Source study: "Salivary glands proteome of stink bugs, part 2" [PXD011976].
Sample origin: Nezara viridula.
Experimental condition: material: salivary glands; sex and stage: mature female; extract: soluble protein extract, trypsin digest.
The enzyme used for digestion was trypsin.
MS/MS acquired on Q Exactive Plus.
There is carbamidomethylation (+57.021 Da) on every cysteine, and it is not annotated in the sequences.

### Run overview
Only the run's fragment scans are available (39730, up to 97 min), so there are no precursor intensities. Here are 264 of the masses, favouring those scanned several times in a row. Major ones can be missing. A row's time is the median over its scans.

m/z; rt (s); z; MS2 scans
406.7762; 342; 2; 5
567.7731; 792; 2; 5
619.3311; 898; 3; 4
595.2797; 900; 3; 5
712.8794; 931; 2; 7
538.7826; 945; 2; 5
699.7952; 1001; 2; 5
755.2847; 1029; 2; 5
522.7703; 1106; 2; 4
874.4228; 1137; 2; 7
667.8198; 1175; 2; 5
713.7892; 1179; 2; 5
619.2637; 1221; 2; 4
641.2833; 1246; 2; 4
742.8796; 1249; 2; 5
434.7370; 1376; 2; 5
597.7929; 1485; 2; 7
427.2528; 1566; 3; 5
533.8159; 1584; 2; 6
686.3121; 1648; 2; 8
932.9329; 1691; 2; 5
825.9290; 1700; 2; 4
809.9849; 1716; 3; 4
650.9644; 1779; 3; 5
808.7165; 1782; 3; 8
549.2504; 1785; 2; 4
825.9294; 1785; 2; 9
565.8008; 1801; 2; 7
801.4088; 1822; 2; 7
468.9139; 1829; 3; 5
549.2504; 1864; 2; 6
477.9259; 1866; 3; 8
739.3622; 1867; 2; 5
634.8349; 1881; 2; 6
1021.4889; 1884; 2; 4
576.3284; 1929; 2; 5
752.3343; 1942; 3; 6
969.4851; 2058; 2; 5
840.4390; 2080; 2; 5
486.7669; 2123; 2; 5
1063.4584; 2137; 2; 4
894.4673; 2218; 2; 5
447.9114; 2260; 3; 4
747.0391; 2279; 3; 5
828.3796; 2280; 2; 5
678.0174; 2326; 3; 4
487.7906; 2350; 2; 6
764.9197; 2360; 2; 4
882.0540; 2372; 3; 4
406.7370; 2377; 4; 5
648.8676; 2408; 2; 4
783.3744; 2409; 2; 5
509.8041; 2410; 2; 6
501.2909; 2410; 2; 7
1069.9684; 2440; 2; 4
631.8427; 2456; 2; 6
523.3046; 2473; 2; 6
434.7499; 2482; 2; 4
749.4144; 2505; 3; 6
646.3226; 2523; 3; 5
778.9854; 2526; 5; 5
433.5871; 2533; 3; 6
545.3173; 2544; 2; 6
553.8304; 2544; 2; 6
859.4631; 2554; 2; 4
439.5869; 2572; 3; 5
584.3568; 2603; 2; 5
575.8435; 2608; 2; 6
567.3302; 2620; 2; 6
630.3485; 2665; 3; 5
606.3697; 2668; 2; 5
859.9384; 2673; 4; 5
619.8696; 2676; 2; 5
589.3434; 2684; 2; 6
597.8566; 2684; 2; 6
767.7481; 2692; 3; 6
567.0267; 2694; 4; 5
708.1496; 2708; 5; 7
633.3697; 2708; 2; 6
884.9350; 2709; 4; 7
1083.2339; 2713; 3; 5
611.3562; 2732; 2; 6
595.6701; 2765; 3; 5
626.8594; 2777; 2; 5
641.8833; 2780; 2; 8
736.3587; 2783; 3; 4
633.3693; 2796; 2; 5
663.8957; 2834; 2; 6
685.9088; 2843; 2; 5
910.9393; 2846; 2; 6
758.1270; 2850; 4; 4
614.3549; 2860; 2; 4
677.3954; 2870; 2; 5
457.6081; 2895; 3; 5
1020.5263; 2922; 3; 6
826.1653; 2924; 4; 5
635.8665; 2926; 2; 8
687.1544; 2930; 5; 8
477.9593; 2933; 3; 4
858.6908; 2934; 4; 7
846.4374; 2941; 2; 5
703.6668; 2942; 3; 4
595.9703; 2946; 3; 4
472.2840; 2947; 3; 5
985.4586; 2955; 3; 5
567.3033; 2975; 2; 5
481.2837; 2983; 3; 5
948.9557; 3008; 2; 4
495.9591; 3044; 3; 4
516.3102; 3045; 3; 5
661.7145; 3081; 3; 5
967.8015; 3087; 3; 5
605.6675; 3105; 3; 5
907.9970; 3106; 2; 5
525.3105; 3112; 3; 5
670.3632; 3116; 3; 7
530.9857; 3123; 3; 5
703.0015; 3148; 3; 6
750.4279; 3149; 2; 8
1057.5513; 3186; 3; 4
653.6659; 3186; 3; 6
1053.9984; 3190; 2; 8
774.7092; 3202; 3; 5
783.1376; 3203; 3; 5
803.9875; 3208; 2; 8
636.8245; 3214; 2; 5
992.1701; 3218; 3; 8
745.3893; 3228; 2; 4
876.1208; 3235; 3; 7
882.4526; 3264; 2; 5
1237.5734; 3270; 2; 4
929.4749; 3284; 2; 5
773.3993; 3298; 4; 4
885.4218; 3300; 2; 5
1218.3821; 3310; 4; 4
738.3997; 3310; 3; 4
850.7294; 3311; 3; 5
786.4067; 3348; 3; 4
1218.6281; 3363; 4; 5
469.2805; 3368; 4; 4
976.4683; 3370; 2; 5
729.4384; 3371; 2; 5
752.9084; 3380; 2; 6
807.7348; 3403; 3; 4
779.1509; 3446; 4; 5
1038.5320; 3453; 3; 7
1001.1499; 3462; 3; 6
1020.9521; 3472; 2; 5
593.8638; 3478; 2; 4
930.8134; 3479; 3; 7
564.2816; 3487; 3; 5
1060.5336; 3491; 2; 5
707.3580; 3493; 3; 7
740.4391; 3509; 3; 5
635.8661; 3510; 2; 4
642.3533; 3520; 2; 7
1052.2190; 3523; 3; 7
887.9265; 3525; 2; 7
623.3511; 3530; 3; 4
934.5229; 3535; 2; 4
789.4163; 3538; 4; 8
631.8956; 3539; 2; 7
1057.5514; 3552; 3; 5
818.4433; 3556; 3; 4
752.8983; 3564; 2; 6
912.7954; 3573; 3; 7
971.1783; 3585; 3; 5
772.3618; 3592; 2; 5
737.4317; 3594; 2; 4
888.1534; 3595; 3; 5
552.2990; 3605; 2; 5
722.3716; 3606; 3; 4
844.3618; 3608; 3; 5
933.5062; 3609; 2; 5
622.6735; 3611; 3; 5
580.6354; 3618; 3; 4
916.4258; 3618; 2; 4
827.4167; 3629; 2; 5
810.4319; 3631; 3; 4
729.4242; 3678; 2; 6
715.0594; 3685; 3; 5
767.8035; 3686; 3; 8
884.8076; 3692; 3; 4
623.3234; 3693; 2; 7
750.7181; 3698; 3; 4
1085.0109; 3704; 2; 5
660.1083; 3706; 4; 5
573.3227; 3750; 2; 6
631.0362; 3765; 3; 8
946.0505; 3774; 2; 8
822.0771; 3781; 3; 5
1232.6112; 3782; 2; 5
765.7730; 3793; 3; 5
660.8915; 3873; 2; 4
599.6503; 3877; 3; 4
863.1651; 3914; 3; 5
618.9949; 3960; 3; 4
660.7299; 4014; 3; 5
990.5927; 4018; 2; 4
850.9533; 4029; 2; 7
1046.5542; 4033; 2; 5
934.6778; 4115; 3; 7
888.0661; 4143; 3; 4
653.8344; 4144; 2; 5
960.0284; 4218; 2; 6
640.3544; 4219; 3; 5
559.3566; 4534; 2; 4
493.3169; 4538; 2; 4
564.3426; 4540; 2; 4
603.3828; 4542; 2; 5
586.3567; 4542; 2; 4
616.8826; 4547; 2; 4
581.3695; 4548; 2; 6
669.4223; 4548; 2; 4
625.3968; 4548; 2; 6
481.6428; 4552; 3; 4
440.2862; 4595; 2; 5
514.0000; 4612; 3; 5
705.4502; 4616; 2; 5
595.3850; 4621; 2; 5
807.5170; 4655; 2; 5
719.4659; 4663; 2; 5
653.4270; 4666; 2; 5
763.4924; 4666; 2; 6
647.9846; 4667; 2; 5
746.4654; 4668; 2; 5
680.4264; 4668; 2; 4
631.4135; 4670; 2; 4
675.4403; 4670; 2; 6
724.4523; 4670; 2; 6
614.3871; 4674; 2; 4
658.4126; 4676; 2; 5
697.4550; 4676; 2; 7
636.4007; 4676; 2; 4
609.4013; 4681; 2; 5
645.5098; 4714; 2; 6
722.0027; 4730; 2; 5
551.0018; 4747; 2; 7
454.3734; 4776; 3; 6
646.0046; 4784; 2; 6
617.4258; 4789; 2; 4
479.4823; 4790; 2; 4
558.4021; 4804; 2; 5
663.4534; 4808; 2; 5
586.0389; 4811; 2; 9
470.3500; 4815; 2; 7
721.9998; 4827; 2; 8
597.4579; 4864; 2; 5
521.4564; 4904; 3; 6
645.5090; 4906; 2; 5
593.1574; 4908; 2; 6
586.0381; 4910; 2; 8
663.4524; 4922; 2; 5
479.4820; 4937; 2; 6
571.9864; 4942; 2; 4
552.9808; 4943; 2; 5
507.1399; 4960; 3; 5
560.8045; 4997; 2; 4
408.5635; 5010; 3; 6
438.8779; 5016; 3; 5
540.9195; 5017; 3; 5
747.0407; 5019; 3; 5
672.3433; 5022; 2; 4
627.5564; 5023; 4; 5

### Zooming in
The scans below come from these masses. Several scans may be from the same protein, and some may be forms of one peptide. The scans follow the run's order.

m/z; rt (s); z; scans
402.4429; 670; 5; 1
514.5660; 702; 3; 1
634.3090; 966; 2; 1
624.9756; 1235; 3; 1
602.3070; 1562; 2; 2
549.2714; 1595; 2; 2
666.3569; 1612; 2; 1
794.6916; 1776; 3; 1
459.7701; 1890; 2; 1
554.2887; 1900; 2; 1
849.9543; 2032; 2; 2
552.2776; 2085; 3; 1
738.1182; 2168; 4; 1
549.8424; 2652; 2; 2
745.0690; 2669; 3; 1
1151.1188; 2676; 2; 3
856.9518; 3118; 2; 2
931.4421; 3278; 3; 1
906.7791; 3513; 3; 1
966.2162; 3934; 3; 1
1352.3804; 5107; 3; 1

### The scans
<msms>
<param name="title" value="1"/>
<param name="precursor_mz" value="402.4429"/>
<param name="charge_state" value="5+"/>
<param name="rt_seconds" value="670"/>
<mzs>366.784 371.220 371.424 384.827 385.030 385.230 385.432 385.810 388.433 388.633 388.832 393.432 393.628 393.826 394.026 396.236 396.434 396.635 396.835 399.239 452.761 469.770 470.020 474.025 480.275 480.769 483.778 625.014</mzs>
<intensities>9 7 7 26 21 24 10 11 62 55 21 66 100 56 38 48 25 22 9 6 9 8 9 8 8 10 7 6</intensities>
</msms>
Ion assignments: no ion series assigned
Best candidate: unidentified

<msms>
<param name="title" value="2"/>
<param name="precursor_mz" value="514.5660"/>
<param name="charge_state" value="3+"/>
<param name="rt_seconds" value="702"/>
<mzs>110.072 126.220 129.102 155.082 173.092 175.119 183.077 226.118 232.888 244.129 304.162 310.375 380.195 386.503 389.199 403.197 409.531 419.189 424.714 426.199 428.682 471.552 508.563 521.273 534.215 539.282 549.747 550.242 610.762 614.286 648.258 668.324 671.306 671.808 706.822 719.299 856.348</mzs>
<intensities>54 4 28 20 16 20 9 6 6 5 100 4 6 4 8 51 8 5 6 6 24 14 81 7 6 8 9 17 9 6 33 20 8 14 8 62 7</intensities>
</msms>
Ion assignments:
- Imm-H, 110.072
- a2+, 173.092
- y1+, 175.119
- b2-H2O+, 183.077
- DK internal, 244.129
- y2+, 304.162
- LEH internal, 380.195
- b7-H2O++, 403.197
- y10+++, 409.531
- y3+, 419.189
- b4-H2O+, 426.199
- y7++, 428.682
- y12+++, 471.552
- precursor-H2O+++, 508.563
- y4+, 534.215
- b5-H2O+, 539.282
- y9++, 549.747
- b11-H2O++, 610.762
- y5+, 648.258
- b6-H2O+, 668.324
- y11++, 671.306
- y12++, 706.822
- y6+, 719.299
- y7+, 856.348
Best candidate: EADKLEHANDDER, 99%
From: Trafficking protein particle complex subunit 5 (NEZAVI_LOCUS1074, A0A9P0E493)

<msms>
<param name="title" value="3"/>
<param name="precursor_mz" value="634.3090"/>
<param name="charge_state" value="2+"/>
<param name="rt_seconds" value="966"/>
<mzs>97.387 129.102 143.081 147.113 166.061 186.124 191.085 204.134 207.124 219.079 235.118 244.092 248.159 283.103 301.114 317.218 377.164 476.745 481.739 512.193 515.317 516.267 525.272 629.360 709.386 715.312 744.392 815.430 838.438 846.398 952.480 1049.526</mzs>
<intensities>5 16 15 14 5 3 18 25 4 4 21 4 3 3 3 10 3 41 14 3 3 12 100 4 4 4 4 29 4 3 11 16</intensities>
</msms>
Ion assignments:
- y1-H2O+, 129.102
- y1+, 147.113
- y2-H2O+, 186.124
- a2+, 191.085
- y2+, 204.134
- PH-CO internal, 207.124
- b2+, 219.079
- PH internal, 235.118
- ADN internal, 301.114
- y3+, 317.218
- y9++, 476.745
- y5+, 515.317
- y10-H2O++, 516.267
- y10++, 525.272
- y6+, 629.360
- y7+, 744.392
- y8+, 815.430
- y9+, 952.480
- y10+, 1049.526
Best candidate: SMPHADNPTIGK, 99%
From: leucine--tRNA ligase (NEZAVI_LOCUS14433, A0A9P0HPD2)

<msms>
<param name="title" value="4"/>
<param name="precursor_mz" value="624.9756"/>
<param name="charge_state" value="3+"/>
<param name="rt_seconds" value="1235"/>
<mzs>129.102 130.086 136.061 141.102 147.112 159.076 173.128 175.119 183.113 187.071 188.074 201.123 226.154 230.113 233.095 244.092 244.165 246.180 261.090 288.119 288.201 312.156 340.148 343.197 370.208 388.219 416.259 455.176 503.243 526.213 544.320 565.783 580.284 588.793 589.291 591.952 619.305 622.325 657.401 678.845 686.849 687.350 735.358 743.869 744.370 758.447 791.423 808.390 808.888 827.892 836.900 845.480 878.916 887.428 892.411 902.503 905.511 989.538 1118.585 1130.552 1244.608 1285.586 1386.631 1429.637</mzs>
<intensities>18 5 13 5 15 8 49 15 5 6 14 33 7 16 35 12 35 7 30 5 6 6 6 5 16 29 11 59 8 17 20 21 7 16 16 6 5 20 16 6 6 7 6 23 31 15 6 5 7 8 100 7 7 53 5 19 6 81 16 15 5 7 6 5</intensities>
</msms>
Ion assignments:
- y1-H2O+, 129.102
- y1-NH3+, 130.086
- y1+, 147.112
- TG internal, 159.076
- a2+, 173.128
- b2-H2O+, 183.113
- GE internal, 187.071
- b2+, 201.123
- y2-H2O+, 226.154
- EN internal, 244.092
- y2+, 244.165
- TGE internal, 288.119
- y4-H2O+, 370.208
- y4+, 388.219
- y5+, 503.243
- y10++, 565.783
- y16+++, 591.952
- precursor-NH3+++, 619.305
- y11++, 622.325
- y12++, 686.849
- y12++ isotope, 687.350
- y13-NH3++, 735.358
- y13++, 743.869
- y13++ isotope, 744.370
- y14++, 808.390
- y14++ isotope, 808.888
- y15-H2O++, 827.892
- y15++, 836.900
- y16-NH3++, 878.916
- y16++, 887.428
- y10+, 1130.552
Best candidate: VTGENEITCRPLN[+0.9840]GSPK, 99%
From: Endoplasmic reticulum lectin 1 (NEZAVI_LOCUS12394, A0A9P0HLE4)

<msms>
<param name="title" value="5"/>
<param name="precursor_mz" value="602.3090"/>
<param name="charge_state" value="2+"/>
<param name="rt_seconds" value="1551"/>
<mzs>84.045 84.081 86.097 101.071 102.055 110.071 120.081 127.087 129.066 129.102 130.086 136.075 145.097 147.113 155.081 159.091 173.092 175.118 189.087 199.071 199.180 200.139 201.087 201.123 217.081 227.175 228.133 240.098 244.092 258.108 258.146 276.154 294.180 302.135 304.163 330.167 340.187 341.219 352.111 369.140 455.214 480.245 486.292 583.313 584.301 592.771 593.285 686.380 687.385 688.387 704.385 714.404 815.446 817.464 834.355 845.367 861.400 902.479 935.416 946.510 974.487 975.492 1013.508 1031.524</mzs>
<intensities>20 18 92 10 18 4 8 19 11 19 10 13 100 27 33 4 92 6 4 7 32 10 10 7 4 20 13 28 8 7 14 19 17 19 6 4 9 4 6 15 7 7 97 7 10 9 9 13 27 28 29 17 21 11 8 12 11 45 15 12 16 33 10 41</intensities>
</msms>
Ion assignments:
- Imm-E-H2O, 84.045
- Imm-K-NH3, 84.081
- Imm-L/I, 86.097
- Imm-E, 102.055
- y1-H2O+, 129.102
- y1-NH3+, 130.086
- a2+, 145.097
- y1+, 147.113
- b2-H2O+, 155.081
- b2+, 173.092
- ST internal, 189.087
- ES-H2O internal, 199.071
- AE internal, 201.087
- ES internal, 217.081
- y2-H2O+, 258.146
- y2+, 276.154
- b3+, 302.135
- TLD internal, 330.167
- PLE internal, 340.187
- DPLE internal, 455.214
- y4+, 486.292
- y5-H2O+, 583.313
- y6+, 714.404
- y7+, 815.446
- y8+, 902.479
- y9-H2O+, 1013.508
- y9+, 1031.524
Best candidate: TAESTLDPLEK, 99%
From: EF-hand domain-containing protein (NEZAVI_LOCUS12343, A0A9P0HKQ9)

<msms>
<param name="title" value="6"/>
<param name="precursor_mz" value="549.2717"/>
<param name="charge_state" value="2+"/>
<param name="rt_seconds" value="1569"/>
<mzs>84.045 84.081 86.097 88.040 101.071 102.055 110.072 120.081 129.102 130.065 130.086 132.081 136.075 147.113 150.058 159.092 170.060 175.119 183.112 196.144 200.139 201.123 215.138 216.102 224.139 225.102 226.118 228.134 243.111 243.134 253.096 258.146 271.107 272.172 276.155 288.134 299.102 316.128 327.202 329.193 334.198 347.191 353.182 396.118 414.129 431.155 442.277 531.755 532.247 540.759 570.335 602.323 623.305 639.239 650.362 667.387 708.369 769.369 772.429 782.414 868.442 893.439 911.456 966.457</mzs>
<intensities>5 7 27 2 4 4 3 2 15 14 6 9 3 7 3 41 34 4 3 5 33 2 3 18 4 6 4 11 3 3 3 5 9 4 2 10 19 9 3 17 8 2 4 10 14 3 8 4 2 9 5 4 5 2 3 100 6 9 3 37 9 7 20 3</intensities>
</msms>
Ion assignments:
- Imm-E-H2O, 84.045
- Imm-L/I, 86.097
- Imm-D, 88.040
- Imm-Q, 101.071
- Imm-E, 102.055
- Imm-W, 159.092
- y1+, 175.119
- PQ internal, 226.118
- y2+, 272.172
- a2+, 288.134
- b2+, 316.128
- y3+, 329.193
- y6++, 334.198
- b3+, 431.155
- y4+, 442.277
- precursor-NH3++, 540.759
- y5+, 570.335
- b5-NH3+, 639.239
- y6-NH3+, 650.362
- y6+, 667.387
- y7+, 782.414
- y8-H2O+, 893.439
- y8+, 911.456
Best candidate: WEDPQLGPR, 99%
From: leucine--tRNA ligase (NEZAVI_LOCUS14433, A0A9P0HPD2)

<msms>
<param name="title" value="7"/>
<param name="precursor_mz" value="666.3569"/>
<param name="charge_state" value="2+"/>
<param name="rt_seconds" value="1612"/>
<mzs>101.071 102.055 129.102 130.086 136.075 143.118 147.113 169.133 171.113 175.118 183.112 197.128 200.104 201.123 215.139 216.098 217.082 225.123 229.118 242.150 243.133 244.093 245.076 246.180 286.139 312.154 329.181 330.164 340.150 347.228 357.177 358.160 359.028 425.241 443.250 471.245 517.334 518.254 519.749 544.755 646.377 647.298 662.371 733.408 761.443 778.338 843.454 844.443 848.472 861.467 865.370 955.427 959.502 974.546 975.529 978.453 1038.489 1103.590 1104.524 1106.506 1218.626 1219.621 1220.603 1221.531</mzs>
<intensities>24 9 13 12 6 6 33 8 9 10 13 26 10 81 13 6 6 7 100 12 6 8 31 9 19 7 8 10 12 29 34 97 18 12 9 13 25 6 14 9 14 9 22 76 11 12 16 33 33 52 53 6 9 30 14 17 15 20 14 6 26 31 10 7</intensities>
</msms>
Ion assignments:
- Imm-Q, 101.071
- Imm-E, 102.055
- y1-H2O+, 129.102
- y1-NH3+, 130.086
- GI-CO internal, 143.118
- y1+, 147.113
- GI internal, 171.113
- IT-H2O internal, 197.128
- a2+, 201.123
- IT internal, 215.139
- QS internal, 216.098
- SE internal, 217.082
- EL-H2O internal, 225.123
- b2+, 229.118
- LQ internal, 242.150
- EL internal, 243.133
- DE internal, 245.076
- y2+, 246.180
- LQS internal, 329.181
- a3+, 330.164
- b3-H2O+, 340.150
- y3+, 347.228
- b3+, 358.160
- a4+, 443.250
- b4+, 471.245
- y5+, 517.334
- y6+, 646.377
- y7+, 733.408
- y8-H2O+, 843.454
- y8-NH3+, 844.443
- y8+, 861.467
- y9+, 974.546
- y10+, 1103.590
- y11+, 1218.626
- y11+ isotope, 1219.621
Best candidate: IDELQSEGITVK, 99%
From: Protein tyrosine phosphatase type IVA 1 (NEZAVI_LOCUS15923, A0A9P0HVB0)

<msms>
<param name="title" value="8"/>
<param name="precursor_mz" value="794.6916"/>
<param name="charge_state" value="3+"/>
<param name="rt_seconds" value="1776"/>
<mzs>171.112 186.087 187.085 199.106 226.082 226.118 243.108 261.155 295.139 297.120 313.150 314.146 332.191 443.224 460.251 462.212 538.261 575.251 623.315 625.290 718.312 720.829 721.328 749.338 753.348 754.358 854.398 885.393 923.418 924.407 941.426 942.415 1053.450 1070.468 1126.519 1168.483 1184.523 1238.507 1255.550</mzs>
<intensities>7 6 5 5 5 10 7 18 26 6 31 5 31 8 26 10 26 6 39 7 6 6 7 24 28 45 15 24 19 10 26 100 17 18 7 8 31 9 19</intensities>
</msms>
Ion assignments:
- a2+, 171.112
- AN internal, 186.087
- b2+, 199.106
- PQ internal, 226.118
- NQ internal, 243.108
- y2+, 261.155
- b3-H2O+, 295.139
- b3+, 313.150
- ANQ internal, 314.146
- y3+, 332.191
- y4-NH3+, 443.224
- y4+, 460.251
- b5+, 538.261
- y5+, 623.315
- b6+, 625.290
- y12++, 721.328
- b7+, 753.348
- y6+, 754.358
- b8+, 854.398
- y7+, 885.393
- b9-H2O+, 923.418
- b9-NH3+, 924.407
- b9+, 941.426
- y8+, 942.415
- y9-NH3+, 1053.450
- y9+, 1070.468
- y10+, 1184.523
- y11-NH3+, 1238.507
- y11+, 1255.550
Best candidate: PTNPQSQTSWANQGMMYQANK, 99%
From: EF-hand domain-containing protein (NEZAVI_LOCUS12343, A0A9P0HKQ9)

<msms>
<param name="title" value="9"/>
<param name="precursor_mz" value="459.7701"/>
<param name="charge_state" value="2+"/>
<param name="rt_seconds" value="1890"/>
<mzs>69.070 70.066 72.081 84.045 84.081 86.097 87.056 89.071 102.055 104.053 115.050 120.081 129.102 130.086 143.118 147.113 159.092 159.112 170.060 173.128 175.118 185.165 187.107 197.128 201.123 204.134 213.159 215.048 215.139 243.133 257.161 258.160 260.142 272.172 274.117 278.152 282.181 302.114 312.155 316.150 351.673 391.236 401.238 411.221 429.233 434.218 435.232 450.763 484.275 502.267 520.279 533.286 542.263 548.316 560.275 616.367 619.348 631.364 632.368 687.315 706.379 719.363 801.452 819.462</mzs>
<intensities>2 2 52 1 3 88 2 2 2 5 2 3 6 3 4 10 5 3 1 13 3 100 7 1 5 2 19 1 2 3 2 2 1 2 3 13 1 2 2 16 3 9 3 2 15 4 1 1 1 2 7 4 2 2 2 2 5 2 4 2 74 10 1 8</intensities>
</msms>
Ion assignments:
- Imm-V, 72.081
- Imm-E-H2O, 84.045
- Imm-K-NH3, 84.081
- Imm-L/I, 86.097
- Imm-E, 102.055
- Imm-M, 104.053
- y1-H2O+, 129.102
- y1-NH3+, 130.086
- y1+, 147.113
- SV-CO internal, 159.112
- IS-CO internal, 173.128
- a2+, 185.165
- SV internal, 187.107
- IS internal, 201.123
- b2+, 213.159
- EL-CO internal, 215.139
- EL internal, 243.133
- y2-H2O+, 260.142
- y2+, 278.152
- b3-H2O+, 282.181
- SVE internal, 316.150
- y3+, 391.236
- ISVE internal, 429.233
- precursor-H2O++, 450.763
- y4-H2O+, 502.267
- y4+, 520.279
- y5+, 619.348
- y6+, 706.379
- y7-H2O+, 801.452
- y7+, 819.462
Best candidate: VISVELMK, 99%
From: leucine--tRNA ligase (NEZAVI_LOCUS14433, A0A9P0HPD2)

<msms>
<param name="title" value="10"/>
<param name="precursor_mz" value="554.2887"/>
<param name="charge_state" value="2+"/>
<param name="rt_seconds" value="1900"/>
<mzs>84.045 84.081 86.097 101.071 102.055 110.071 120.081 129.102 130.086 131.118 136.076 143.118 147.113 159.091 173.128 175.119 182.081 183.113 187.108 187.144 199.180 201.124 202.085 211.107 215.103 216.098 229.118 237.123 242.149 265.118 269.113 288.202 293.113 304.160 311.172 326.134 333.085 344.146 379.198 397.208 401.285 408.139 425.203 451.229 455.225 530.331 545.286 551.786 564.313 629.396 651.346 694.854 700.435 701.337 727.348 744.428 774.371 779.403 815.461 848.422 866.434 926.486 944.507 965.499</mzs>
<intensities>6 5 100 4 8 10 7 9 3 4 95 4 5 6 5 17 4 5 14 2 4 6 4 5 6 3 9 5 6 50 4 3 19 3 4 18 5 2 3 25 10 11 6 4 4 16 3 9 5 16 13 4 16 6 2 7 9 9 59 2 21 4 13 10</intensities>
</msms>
Ion assignments:
- Imm-E-H2O, 84.045
- Imm-L/I, 86.097
- Imm-E, 102.055
- Imm-Y, 136.076
- y1+, 175.119
- VE-CO internal, 201.124
- VE-H2O internal, 211.107
- VE internal, 229.118
- a2+, 265.118
- y2+, 288.202
- b2+, 293.113
- y3+, 401.285
- b3+, 408.139
- y4+, 530.331
- precursor-H2O++, 545.286
- y5+, 629.396
- y6+, 700.435
- y7+, 815.461
- y8-H2O+, 926.486
- y8+, 944.507
Best candidate: YEDAVELIR, 99%
From: Protein tyrosine phosphatase type IVA 1 (NEZAVI_LOCUS15923, A0A9P0HVB0)

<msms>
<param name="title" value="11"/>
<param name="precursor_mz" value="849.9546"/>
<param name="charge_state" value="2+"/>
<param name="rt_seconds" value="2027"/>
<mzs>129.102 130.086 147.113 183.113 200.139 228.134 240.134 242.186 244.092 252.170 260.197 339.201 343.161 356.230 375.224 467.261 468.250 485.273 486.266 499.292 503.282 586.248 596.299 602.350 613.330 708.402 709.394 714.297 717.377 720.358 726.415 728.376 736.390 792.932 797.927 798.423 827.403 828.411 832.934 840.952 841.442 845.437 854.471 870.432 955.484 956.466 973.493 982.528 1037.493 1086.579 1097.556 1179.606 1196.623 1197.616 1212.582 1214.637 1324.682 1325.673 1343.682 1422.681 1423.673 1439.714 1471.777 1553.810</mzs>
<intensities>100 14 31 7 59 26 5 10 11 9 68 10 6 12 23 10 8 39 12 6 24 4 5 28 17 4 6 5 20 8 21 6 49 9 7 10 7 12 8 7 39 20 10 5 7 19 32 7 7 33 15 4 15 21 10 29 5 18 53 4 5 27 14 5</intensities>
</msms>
Ion assignments:
- y1-H2O+, 129.102
- y1-NH3+, 130.086
- y1+, 147.113
- a2+, 200.139
- b2+, 228.134
- y2-H2O+, 242.186
- QD internal, 244.092
- y2+, 260.197
- y3+, 375.224
- y4-H2O+, 485.273
- y4-NH3+, 486.266
- y4+, 503.282
- y14++, 736.390
- y15++, 792.932
- precursor-H2O++, 840.952
- precursor-NH3++, 841.442
- b12-NH3+, 1179.606
- b12+, 1196.623
- b12+ isotope, 1197.616
- b13+, 1324.682
- b14-NH3+, 1422.681
- b14-NH3+ isotope, 1423.673
- b14+, 1439.714
- y14+, 1471.777
Best candidate: NLAEEAAVEVGLQDLK, 25%; or NIKFPSEKSFQVM[+15.9949]K, 5%
The evidence is split between these peptides.
From: Purine nucleoside phosphorylase (NEZAVI_LOCUS7615, A0A9P0H9F1), if the peptide is right

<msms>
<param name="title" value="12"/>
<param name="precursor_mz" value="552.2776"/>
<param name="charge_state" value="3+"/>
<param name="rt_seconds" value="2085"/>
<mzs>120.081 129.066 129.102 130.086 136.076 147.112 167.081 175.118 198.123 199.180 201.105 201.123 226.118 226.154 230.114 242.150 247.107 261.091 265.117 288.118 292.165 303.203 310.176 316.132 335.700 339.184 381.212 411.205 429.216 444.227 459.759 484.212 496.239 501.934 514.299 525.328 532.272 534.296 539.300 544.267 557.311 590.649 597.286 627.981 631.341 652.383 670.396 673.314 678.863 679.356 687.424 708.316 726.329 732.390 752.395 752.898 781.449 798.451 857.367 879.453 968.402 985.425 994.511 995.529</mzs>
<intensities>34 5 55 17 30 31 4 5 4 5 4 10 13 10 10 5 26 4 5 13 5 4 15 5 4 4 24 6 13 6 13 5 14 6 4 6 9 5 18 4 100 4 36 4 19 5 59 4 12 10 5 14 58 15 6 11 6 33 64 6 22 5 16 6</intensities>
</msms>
Ion assignments:
- y1-H2O+, 129.102
- y1-NH3+, 130.086
- Imm-Y, 136.076
- y1+, 147.112
- SL internal, 201.123
- b2+, 226.154
- LQ internal, 242.150
- ME internal, 261.091
- TDA internal, 288.118
- y2-H2O+, 292.165
- y2+, 310.176
- PMS internal, 316.132
- b6++, 335.700
- b3-H2O+, 339.184
- y3+, 381.212
- PMSL internal, 429.216
- b4+, 444.227
- y8-H2O++, 484.212
- y4+, 496.239
- b5-H2O+, 539.300
- b5+, 557.311
- y5+, 597.286
- b6-H2O+, 652.383
- b6+, 670.396
- y6-H2O+, 708.316
- y6+, 726.329
- b7+, 798.451
- y7+, 857.367
- y8-NH3+, 968.402
- y8+, 985.425
Best candidate: KPMSLLQMETDAYK, 99%
From: Endoplasmic reticulum lectin 1 (NEZAVI_LOCUS12394, A0A9P0HLE4)

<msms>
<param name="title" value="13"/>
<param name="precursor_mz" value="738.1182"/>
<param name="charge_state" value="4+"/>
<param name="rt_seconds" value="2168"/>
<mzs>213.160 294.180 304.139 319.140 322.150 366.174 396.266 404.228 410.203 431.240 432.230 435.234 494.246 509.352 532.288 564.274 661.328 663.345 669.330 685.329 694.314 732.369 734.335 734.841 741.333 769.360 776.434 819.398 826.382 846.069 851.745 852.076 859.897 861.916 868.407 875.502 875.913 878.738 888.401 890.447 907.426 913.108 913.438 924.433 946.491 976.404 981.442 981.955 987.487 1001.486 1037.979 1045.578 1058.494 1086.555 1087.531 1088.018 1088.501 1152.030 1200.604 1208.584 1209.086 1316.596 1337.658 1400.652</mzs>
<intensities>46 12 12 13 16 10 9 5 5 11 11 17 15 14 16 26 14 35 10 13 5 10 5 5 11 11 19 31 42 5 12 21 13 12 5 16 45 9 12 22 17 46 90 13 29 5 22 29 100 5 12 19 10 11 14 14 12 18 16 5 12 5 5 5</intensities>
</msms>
Ion assignments:
- b2+, 213.160
- y2+, 294.180
- PSH-H2O internal, 304.139
- PSH internal, 322.150
- y7++, 410.203
- y3+, 431.240
- PSHL internal, 435.234
- y9++, 494.246
- y4+, 532.288
- PSHLE internal, 564.274
- y5+, 661.328
- PSHLEV internal, 663.345
- y12++, 669.330
- y6+, 732.369
- y13++, 734.841
- b7+, 776.434
- y7+, 819.398
- y22+++, 851.745
- y22+++ isotope, 852.076
- y15++, 859.897
- b8+, 875.502
- y8+, 890.447
- y24+++, 913.108
- y24+++ isotope, 913.438
- y16++, 924.433
- y17++, 981.442
- y9+, 987.487
- y18++, 1037.979
- y10+, 1086.555
- y19++, 1087.531
- y20++, 1152.030
- y11+, 1200.604
- y21++, 1208.584
- y21++ isotope, 1209.086
- y12+, 1337.658
Best candidate: LVPSHLEVINESYMHNVPASAETHFK, 99%
From: Uncharacterized protein (NEZAVI_LOCUS12580, A0A9P0HL42)

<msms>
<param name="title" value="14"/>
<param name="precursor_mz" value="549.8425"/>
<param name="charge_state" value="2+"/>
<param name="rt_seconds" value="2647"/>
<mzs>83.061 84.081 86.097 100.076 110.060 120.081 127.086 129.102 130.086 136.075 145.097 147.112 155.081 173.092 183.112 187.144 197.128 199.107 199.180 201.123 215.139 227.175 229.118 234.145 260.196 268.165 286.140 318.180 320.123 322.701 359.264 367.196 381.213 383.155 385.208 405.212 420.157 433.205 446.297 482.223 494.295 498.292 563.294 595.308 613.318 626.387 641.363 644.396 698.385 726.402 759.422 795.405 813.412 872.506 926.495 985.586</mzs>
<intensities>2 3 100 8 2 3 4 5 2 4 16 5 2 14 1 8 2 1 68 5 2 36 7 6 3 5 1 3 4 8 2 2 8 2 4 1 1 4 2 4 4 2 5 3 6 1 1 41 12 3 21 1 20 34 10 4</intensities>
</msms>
Ion assignments:
- Imm-K-NH3, 84.081
- Imm-L/I, 86.097
- y1-H2O+, 129.102
- y1-NH3+, 130.086
- y1+, 147.112
- PT internal, 199.107
- a2+, 199.180
- ID-CO internal, 201.123
- b2+, 227.175
- ID internal, 229.118
- y2+, 260.196
- PTS internal, 286.140
- y6++, 322.701
- y3+, 359.264
- PTSV internal, 385.208
- y4+, 446.297
- PTSVL internal, 498.292
- y6-H2O+, 626.387
- y6+, 644.396
- y7+, 759.422
- y8+, 872.506
- y9+, 985.586
Best candidate: LLIDPTSVLK, 99%
From: leucine--tRNA ligase (NEZAVI_LOCUS14433, A0A9P0HPD2)
Likely interfering peptide: ATLDGFLFSK, 2+, precursor 549.80. Ions: b2+ 173.092, y2+ 234.145, y3+ 381.213, y4+ 494.295, y5+ 641.363, y6+ 698.385, y7+ 813.412, y8+ 926.495

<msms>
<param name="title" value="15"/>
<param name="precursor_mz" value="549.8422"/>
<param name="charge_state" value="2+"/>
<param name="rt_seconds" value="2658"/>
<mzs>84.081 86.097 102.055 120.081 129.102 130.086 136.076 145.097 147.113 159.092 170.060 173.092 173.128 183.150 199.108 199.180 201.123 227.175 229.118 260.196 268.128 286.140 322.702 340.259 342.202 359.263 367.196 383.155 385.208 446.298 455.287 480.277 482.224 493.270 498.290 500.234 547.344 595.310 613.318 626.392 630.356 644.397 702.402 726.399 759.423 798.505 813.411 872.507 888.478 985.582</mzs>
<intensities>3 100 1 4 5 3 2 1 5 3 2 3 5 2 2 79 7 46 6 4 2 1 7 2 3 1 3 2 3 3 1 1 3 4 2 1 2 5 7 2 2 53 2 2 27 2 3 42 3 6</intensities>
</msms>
Same precursor as scan 14 and at about the same time. Shared peaks include scan 14's y2+, y3+, y4+, y6+, y6++, y7+, y8+ and y9+.
Ion assignments:
- Imm-K-NH3, 84.081
- Imm-L/I, 86.097
- y1-H2O+, 129.102
- y1-NH3+, 130.086
- y1+, 147.113
- PT internal, 199.108
- a2+, 199.180
- ID-CO internal, 201.123
- b2+, 227.175
- ID internal, 229.118
- y2+, 260.196
- PTS-H2O internal, 268.128
- PTS internal, 286.140
- y6++, 322.702
- b3+, 340.259
- LID internal, 342.202
- y3+, 359.263
- PTSV internal, 385.208
- y4+, 446.298
- b4+, 455.287
- PTSVL internal, 498.290
- y5+, 547.344
- y6-H2O+, 626.392
- y6+, 644.397
- y7+, 759.423
- y8+, 872.507
- y9+, 985.582
Best candidate: LLIDPTSVLK, 99%
From: leucine--tRNA ligase (NEZAVI_LOCUS14433, A0A9P0HPD2)

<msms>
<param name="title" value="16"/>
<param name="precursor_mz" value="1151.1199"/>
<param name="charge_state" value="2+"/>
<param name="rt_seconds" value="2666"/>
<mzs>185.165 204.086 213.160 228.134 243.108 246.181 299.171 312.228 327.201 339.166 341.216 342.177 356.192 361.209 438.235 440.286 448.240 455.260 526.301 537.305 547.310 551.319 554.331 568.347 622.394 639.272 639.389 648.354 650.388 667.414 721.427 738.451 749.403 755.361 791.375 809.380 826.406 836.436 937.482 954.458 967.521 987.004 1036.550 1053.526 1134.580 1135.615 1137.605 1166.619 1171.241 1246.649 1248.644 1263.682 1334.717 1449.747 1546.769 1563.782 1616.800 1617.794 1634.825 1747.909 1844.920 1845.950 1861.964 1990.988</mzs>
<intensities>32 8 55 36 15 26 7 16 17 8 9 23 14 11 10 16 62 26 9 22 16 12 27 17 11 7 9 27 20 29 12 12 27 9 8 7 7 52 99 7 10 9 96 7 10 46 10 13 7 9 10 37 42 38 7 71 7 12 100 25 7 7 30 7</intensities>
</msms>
Ion assignments: no ion series assigned
Best candidate: unidentified

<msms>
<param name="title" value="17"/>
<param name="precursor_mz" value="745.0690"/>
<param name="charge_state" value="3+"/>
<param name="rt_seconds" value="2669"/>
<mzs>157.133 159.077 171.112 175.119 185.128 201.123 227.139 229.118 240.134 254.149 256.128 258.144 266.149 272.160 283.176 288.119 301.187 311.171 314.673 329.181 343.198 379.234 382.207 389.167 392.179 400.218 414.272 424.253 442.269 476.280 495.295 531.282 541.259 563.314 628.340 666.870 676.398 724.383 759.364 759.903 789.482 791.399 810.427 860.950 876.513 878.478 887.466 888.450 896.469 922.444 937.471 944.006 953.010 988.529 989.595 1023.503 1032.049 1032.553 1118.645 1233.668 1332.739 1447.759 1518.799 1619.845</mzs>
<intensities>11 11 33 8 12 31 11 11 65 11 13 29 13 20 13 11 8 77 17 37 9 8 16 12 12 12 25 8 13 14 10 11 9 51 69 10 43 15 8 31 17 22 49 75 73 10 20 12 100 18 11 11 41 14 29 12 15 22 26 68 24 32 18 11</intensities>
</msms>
Ion assignments:
- AL-CO internal, 157.133
- SA internal, 159.077
- b2+, 171.112
- AL internal, 185.128
- LS internal, 201.123
- b3-H2O+, 240.134
- LSA-H2O internal, 254.149
- b3+, 258.144
- LSA internal, 272.160
- TAD internal, 288.119
- a4+, 301.187
- b4-H2O+, 311.171
- b4+, 329.181
- SALA internal, 343.198
- TTAD internal, 389.167
- a5+, 414.272
- b5-H2O+, 424.253
- b5+, 442.269
- y4+, 476.280
- y5+, 563.314
- y12++, 666.870
- y6+, 676.398
- y13++, 724.383
- y14++, 759.903
- y7+, 789.482
- y15++, 810.427
- y16++, 860.950
- y8+, 876.513
- y17-H2O++, 887.466
- y17++, 896.469
- y18-H2O++, 944.006
- y18++, 953.010
- y19++, 988.529
- y9+, 989.595
- y20++, 1032.049
- y20++ isotope, 1032.553
- y10+, 1118.645
- y11+, 1233.668
- y12+, 1332.739
- y13+, 1447.759
- y14+, 1518.799
- y15+, 1619.845
Best candidate: GLSALATTADVDEISILSSNKK, 99%
From: leucine--tRNA ligase (NEZAVI_LOCUS14433, A0A9P0HPD2)

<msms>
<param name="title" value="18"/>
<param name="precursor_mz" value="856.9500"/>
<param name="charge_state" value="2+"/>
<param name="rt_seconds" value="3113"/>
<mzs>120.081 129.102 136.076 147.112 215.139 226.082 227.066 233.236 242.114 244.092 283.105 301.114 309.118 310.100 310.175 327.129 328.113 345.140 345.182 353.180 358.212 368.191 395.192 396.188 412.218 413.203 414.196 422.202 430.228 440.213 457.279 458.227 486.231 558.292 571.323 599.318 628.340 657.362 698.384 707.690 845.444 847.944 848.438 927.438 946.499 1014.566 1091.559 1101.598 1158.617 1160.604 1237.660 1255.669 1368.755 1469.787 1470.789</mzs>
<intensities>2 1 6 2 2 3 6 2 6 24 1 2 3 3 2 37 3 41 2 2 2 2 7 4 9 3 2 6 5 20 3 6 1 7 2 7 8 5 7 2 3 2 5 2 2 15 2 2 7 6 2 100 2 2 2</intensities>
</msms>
Ion assignments:
- Imm-F, 120.081
- y1-H2O+, 129.102
- Imm-Y, 136.076
- y1+, 147.112
- TI internal, 215.139
- b2-H2O+, 226.082
- b2-NH3+, 227.066
- PGS internal, 242.114
- b2+, 244.092
- y2+, 310.175
- b3-H2O+, 327.129
- b3-NH3+, 328.113
- b3+, 345.140
- PFI internal, 358.212
- a4+, 430.228
- b4-H2O+, 440.213
- PFIV internal, 457.279
- b4+, 458.227
- PGSPF internal, 486.231
- y4+, 558.292
- PGSPFI internal, 599.318
- y11++, 628.340
- y5+, 657.362
- precursor-H2O++, 847.944
- precursor-NH3++, 848.438
- y8+, 1014.566
- y9+, 1101.598
- y10+, 1158.617
- y11-H2O+, 1237.660
- y11+, 1255.669
- y12+, 1368.755
Best candidate: QDTIPGSPFIVFTYK, 99%
From: leucine--tRNA ligase (NEZAVI_LOCUS14433, A0A9P0HPD2)

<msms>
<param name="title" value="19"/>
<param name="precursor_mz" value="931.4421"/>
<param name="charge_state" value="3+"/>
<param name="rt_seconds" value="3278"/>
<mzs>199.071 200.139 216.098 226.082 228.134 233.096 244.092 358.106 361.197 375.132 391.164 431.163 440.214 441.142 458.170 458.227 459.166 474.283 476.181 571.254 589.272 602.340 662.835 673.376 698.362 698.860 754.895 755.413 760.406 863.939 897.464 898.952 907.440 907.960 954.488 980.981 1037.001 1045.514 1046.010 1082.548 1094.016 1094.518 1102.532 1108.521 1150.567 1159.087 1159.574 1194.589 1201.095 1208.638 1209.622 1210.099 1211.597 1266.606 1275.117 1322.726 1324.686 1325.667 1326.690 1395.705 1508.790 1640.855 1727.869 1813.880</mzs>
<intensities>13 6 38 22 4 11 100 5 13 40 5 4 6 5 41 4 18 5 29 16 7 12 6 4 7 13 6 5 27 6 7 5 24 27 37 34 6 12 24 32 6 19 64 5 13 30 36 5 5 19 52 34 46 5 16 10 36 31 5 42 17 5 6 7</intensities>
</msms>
Ion assignments:
- IN-CO internal, 200.139
- a2+, 216.098
- b2-H2O+, 226.082
- IN internal, 228.134
- MT internal, 233.096
- b2+, 244.092
- b3-NH3+, 358.106
- y2+, 361.197
- b3+, 375.132
- b4-H2O+, 458.170
- TINE internal, 458.227
- y3+, 474.283
- b4+, 476.181
- b5-H2O+, 571.254
- b5+, 589.272
- y4+, 602.340
- y11++, 662.835
- y5+, 673.376
- y12++, 698.362
- y13++, 754.895
- y6+, 760.406
- y15++, 863.939
- y7+, 897.464
- y16-NH3++, 898.952
- y16++, 907.440
- y8+, 954.488
- y17++, 980.981
- y18-NH3++, 1037.001
- y18++, 1045.514
- y18++ isotope, 1046.010
- y9+, 1082.548
- y19-NH3++, 1094.016
- y19++, 1102.532
- y20-NH3++, 1150.567
- y20++, 1159.087
- y21-NH3++, 1201.095
- y10+, 1211.597
- y22-NH3++, 1266.606
- y22++, 1275.117
- y11+, 1324.686
- y12+, 1395.705
- y13+, 1508.790
- y16+, 1813.880
Best candidate: NEMTINEFSSMLALEQGHSAQLWR, 99%
From: leucine--tRNA ligase (NEZAVI_LOCUS14433, A0A9P0HPD2)

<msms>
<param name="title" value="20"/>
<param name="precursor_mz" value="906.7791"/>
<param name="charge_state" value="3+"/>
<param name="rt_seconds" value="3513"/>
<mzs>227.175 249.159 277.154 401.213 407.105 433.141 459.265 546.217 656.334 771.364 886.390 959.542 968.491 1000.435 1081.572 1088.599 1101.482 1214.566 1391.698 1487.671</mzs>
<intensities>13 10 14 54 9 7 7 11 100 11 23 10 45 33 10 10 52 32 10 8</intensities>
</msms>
Ion assignments:
- LI internal, 227.175
- a2+, 249.159
- b2+, 277.154
- y3+, 401.213
- EGMD internal, 433.141
- y6+, 656.334
- y7+, 771.364
- y8+, 886.390
- y9+, 1000.435
- b9+, 1088.599
- y10+, 1101.482
- y11+, 1214.566
- b12+, 1391.698
Best candidate: YLIQSLQIEGMDILTNDDPSAPER, 90%
From: leucine--tRNA ligase (NEZAVI_LOCUS14433, A0A9P0HPD2)

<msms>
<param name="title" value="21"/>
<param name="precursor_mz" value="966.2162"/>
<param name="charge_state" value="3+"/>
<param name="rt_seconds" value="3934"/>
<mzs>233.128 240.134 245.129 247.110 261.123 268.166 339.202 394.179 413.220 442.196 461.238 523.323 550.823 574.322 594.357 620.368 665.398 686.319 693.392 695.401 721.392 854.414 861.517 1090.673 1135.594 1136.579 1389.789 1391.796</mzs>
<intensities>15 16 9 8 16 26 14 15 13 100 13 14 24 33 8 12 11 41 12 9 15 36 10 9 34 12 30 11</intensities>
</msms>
Ion assignments: no ion series assigned
Best candidate: not identified

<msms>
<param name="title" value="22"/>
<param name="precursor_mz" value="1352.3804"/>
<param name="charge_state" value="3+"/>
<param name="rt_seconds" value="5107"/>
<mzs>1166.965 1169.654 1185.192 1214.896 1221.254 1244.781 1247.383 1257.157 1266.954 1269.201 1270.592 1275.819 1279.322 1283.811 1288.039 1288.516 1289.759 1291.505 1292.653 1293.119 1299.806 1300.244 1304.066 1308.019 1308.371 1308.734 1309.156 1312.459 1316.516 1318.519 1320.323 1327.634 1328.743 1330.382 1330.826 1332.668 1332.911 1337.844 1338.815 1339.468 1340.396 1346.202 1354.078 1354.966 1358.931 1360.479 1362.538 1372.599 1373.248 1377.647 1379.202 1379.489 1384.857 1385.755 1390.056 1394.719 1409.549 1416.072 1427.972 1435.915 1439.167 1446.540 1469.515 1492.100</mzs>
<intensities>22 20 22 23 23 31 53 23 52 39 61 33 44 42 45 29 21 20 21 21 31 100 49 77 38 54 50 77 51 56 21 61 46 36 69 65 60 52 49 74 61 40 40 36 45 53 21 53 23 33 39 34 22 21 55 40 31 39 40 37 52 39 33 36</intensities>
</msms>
Ion assignments: no ion series assigned
Best candidate: no peptide assigned

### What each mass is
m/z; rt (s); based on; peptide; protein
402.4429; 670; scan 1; not assigned; -
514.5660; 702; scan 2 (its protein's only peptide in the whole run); EADKLEHANDDER; Trafficking protein particle complex subunit 5 (A0A9P0E493) (rests on one peptide)
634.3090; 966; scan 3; SMPHADNPTIGK; leucine--tRNA ligase (A0A9P0HPD2)
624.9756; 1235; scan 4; VTGENEITCRPLN[+0.9840]GSPK; Endoplasmic reticulum lectin 1 (A0A9P0HLE4)
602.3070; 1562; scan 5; TAESTLDPLEK; EF-hand domain-containing protein (A0A9P0HKQ9)
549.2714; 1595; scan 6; WEDPQLGPR; leucine--tRNA ligase (A0A9P0HPD2)
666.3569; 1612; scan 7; IDELQSEGITVK; Protein tyrosine phosphatase type IVA 1 (A0A9P0HVB0)
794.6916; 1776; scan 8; PTNPQSQTSWANQGMMYQANK; EF-hand domain-containing protein (A0A9P0HKQ9)
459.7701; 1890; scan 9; VISVELMK; leucine--tRNA ligase (A0A9P0HPD2)
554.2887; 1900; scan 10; YEDAVELIR; Protein tyrosine phosphatase type IVA 1 (A0A9P0HVB0)
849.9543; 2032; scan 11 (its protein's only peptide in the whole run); NLAEEAAVEVGLQDLK (only a guess); Purine nucleoside phosphorylase (A0A9P0H9F1), if the peptide is right (rests on one peptide)
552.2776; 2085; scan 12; KPMSLLQMETDAYK; Endoplasmic reticulum lectin 1 (A0A9P0HLE4)
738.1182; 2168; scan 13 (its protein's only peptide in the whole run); LVPSHLEVINESYMHNVPASAETHFK; Uncharacterized protein (A0A9P0HL42) (rests on one peptide)
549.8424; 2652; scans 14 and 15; LLIDPTSVLK; leucine--tRNA ligase (A0A9P0HPD2)
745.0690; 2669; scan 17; GLSALATTADVDEISILSSNKK; leucine--tRNA ligase (A0A9P0HPD2)
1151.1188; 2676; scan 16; not assigned; -
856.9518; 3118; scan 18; QDTIPGSPFIVFTYK; leucine--tRNA ligase (A0A9P0HPD2)
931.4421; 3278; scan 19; NEMTINEFSSMLALEQGHSAQLWR; leucine--tRNA ligase (A0A9P0HPD2)
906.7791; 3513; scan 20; YLIQSLQIEGMDILTNDDPSAPER; leucine--tRNA ligase (A0A9P0HPD2)
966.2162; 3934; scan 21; not assigned; -
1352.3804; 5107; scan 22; not assigned; -

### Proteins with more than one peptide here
- Scans 3, 6, 9, 14, 15, 17, 18, 19 and 20: 8 peptides of leucine--tRNA ligase (NEZAVI_LOCUS14433, A0A9P0HPD2). These scans cover residues 964-971, 997-1042, 1045-1059 and 1085-1139 of its 1168 residues.
- Scans 4 and 12: 2 peptides of Endoplasmic reticulum lectin 1 (NEZAVI_LOCUS12394, A0A9P0HLE4). These scans cover residues 242-272 of its 487 residues.
- Scans 5 and 8: 2 peptides of EF-hand domain-containing protein (NEZAVI_LOCUS12343, A0A9P0HKQ9). These scans cover residues 2-33 of its 209 residues.
- Scans 7 and 10: 2 peptides of Protein tyrosine phosphatase type IVA 1 (NEZAVI_LOCUS15923, A0A9P0HVB0). These scans cover residues 67-78 and 138-146 of its 183 residues.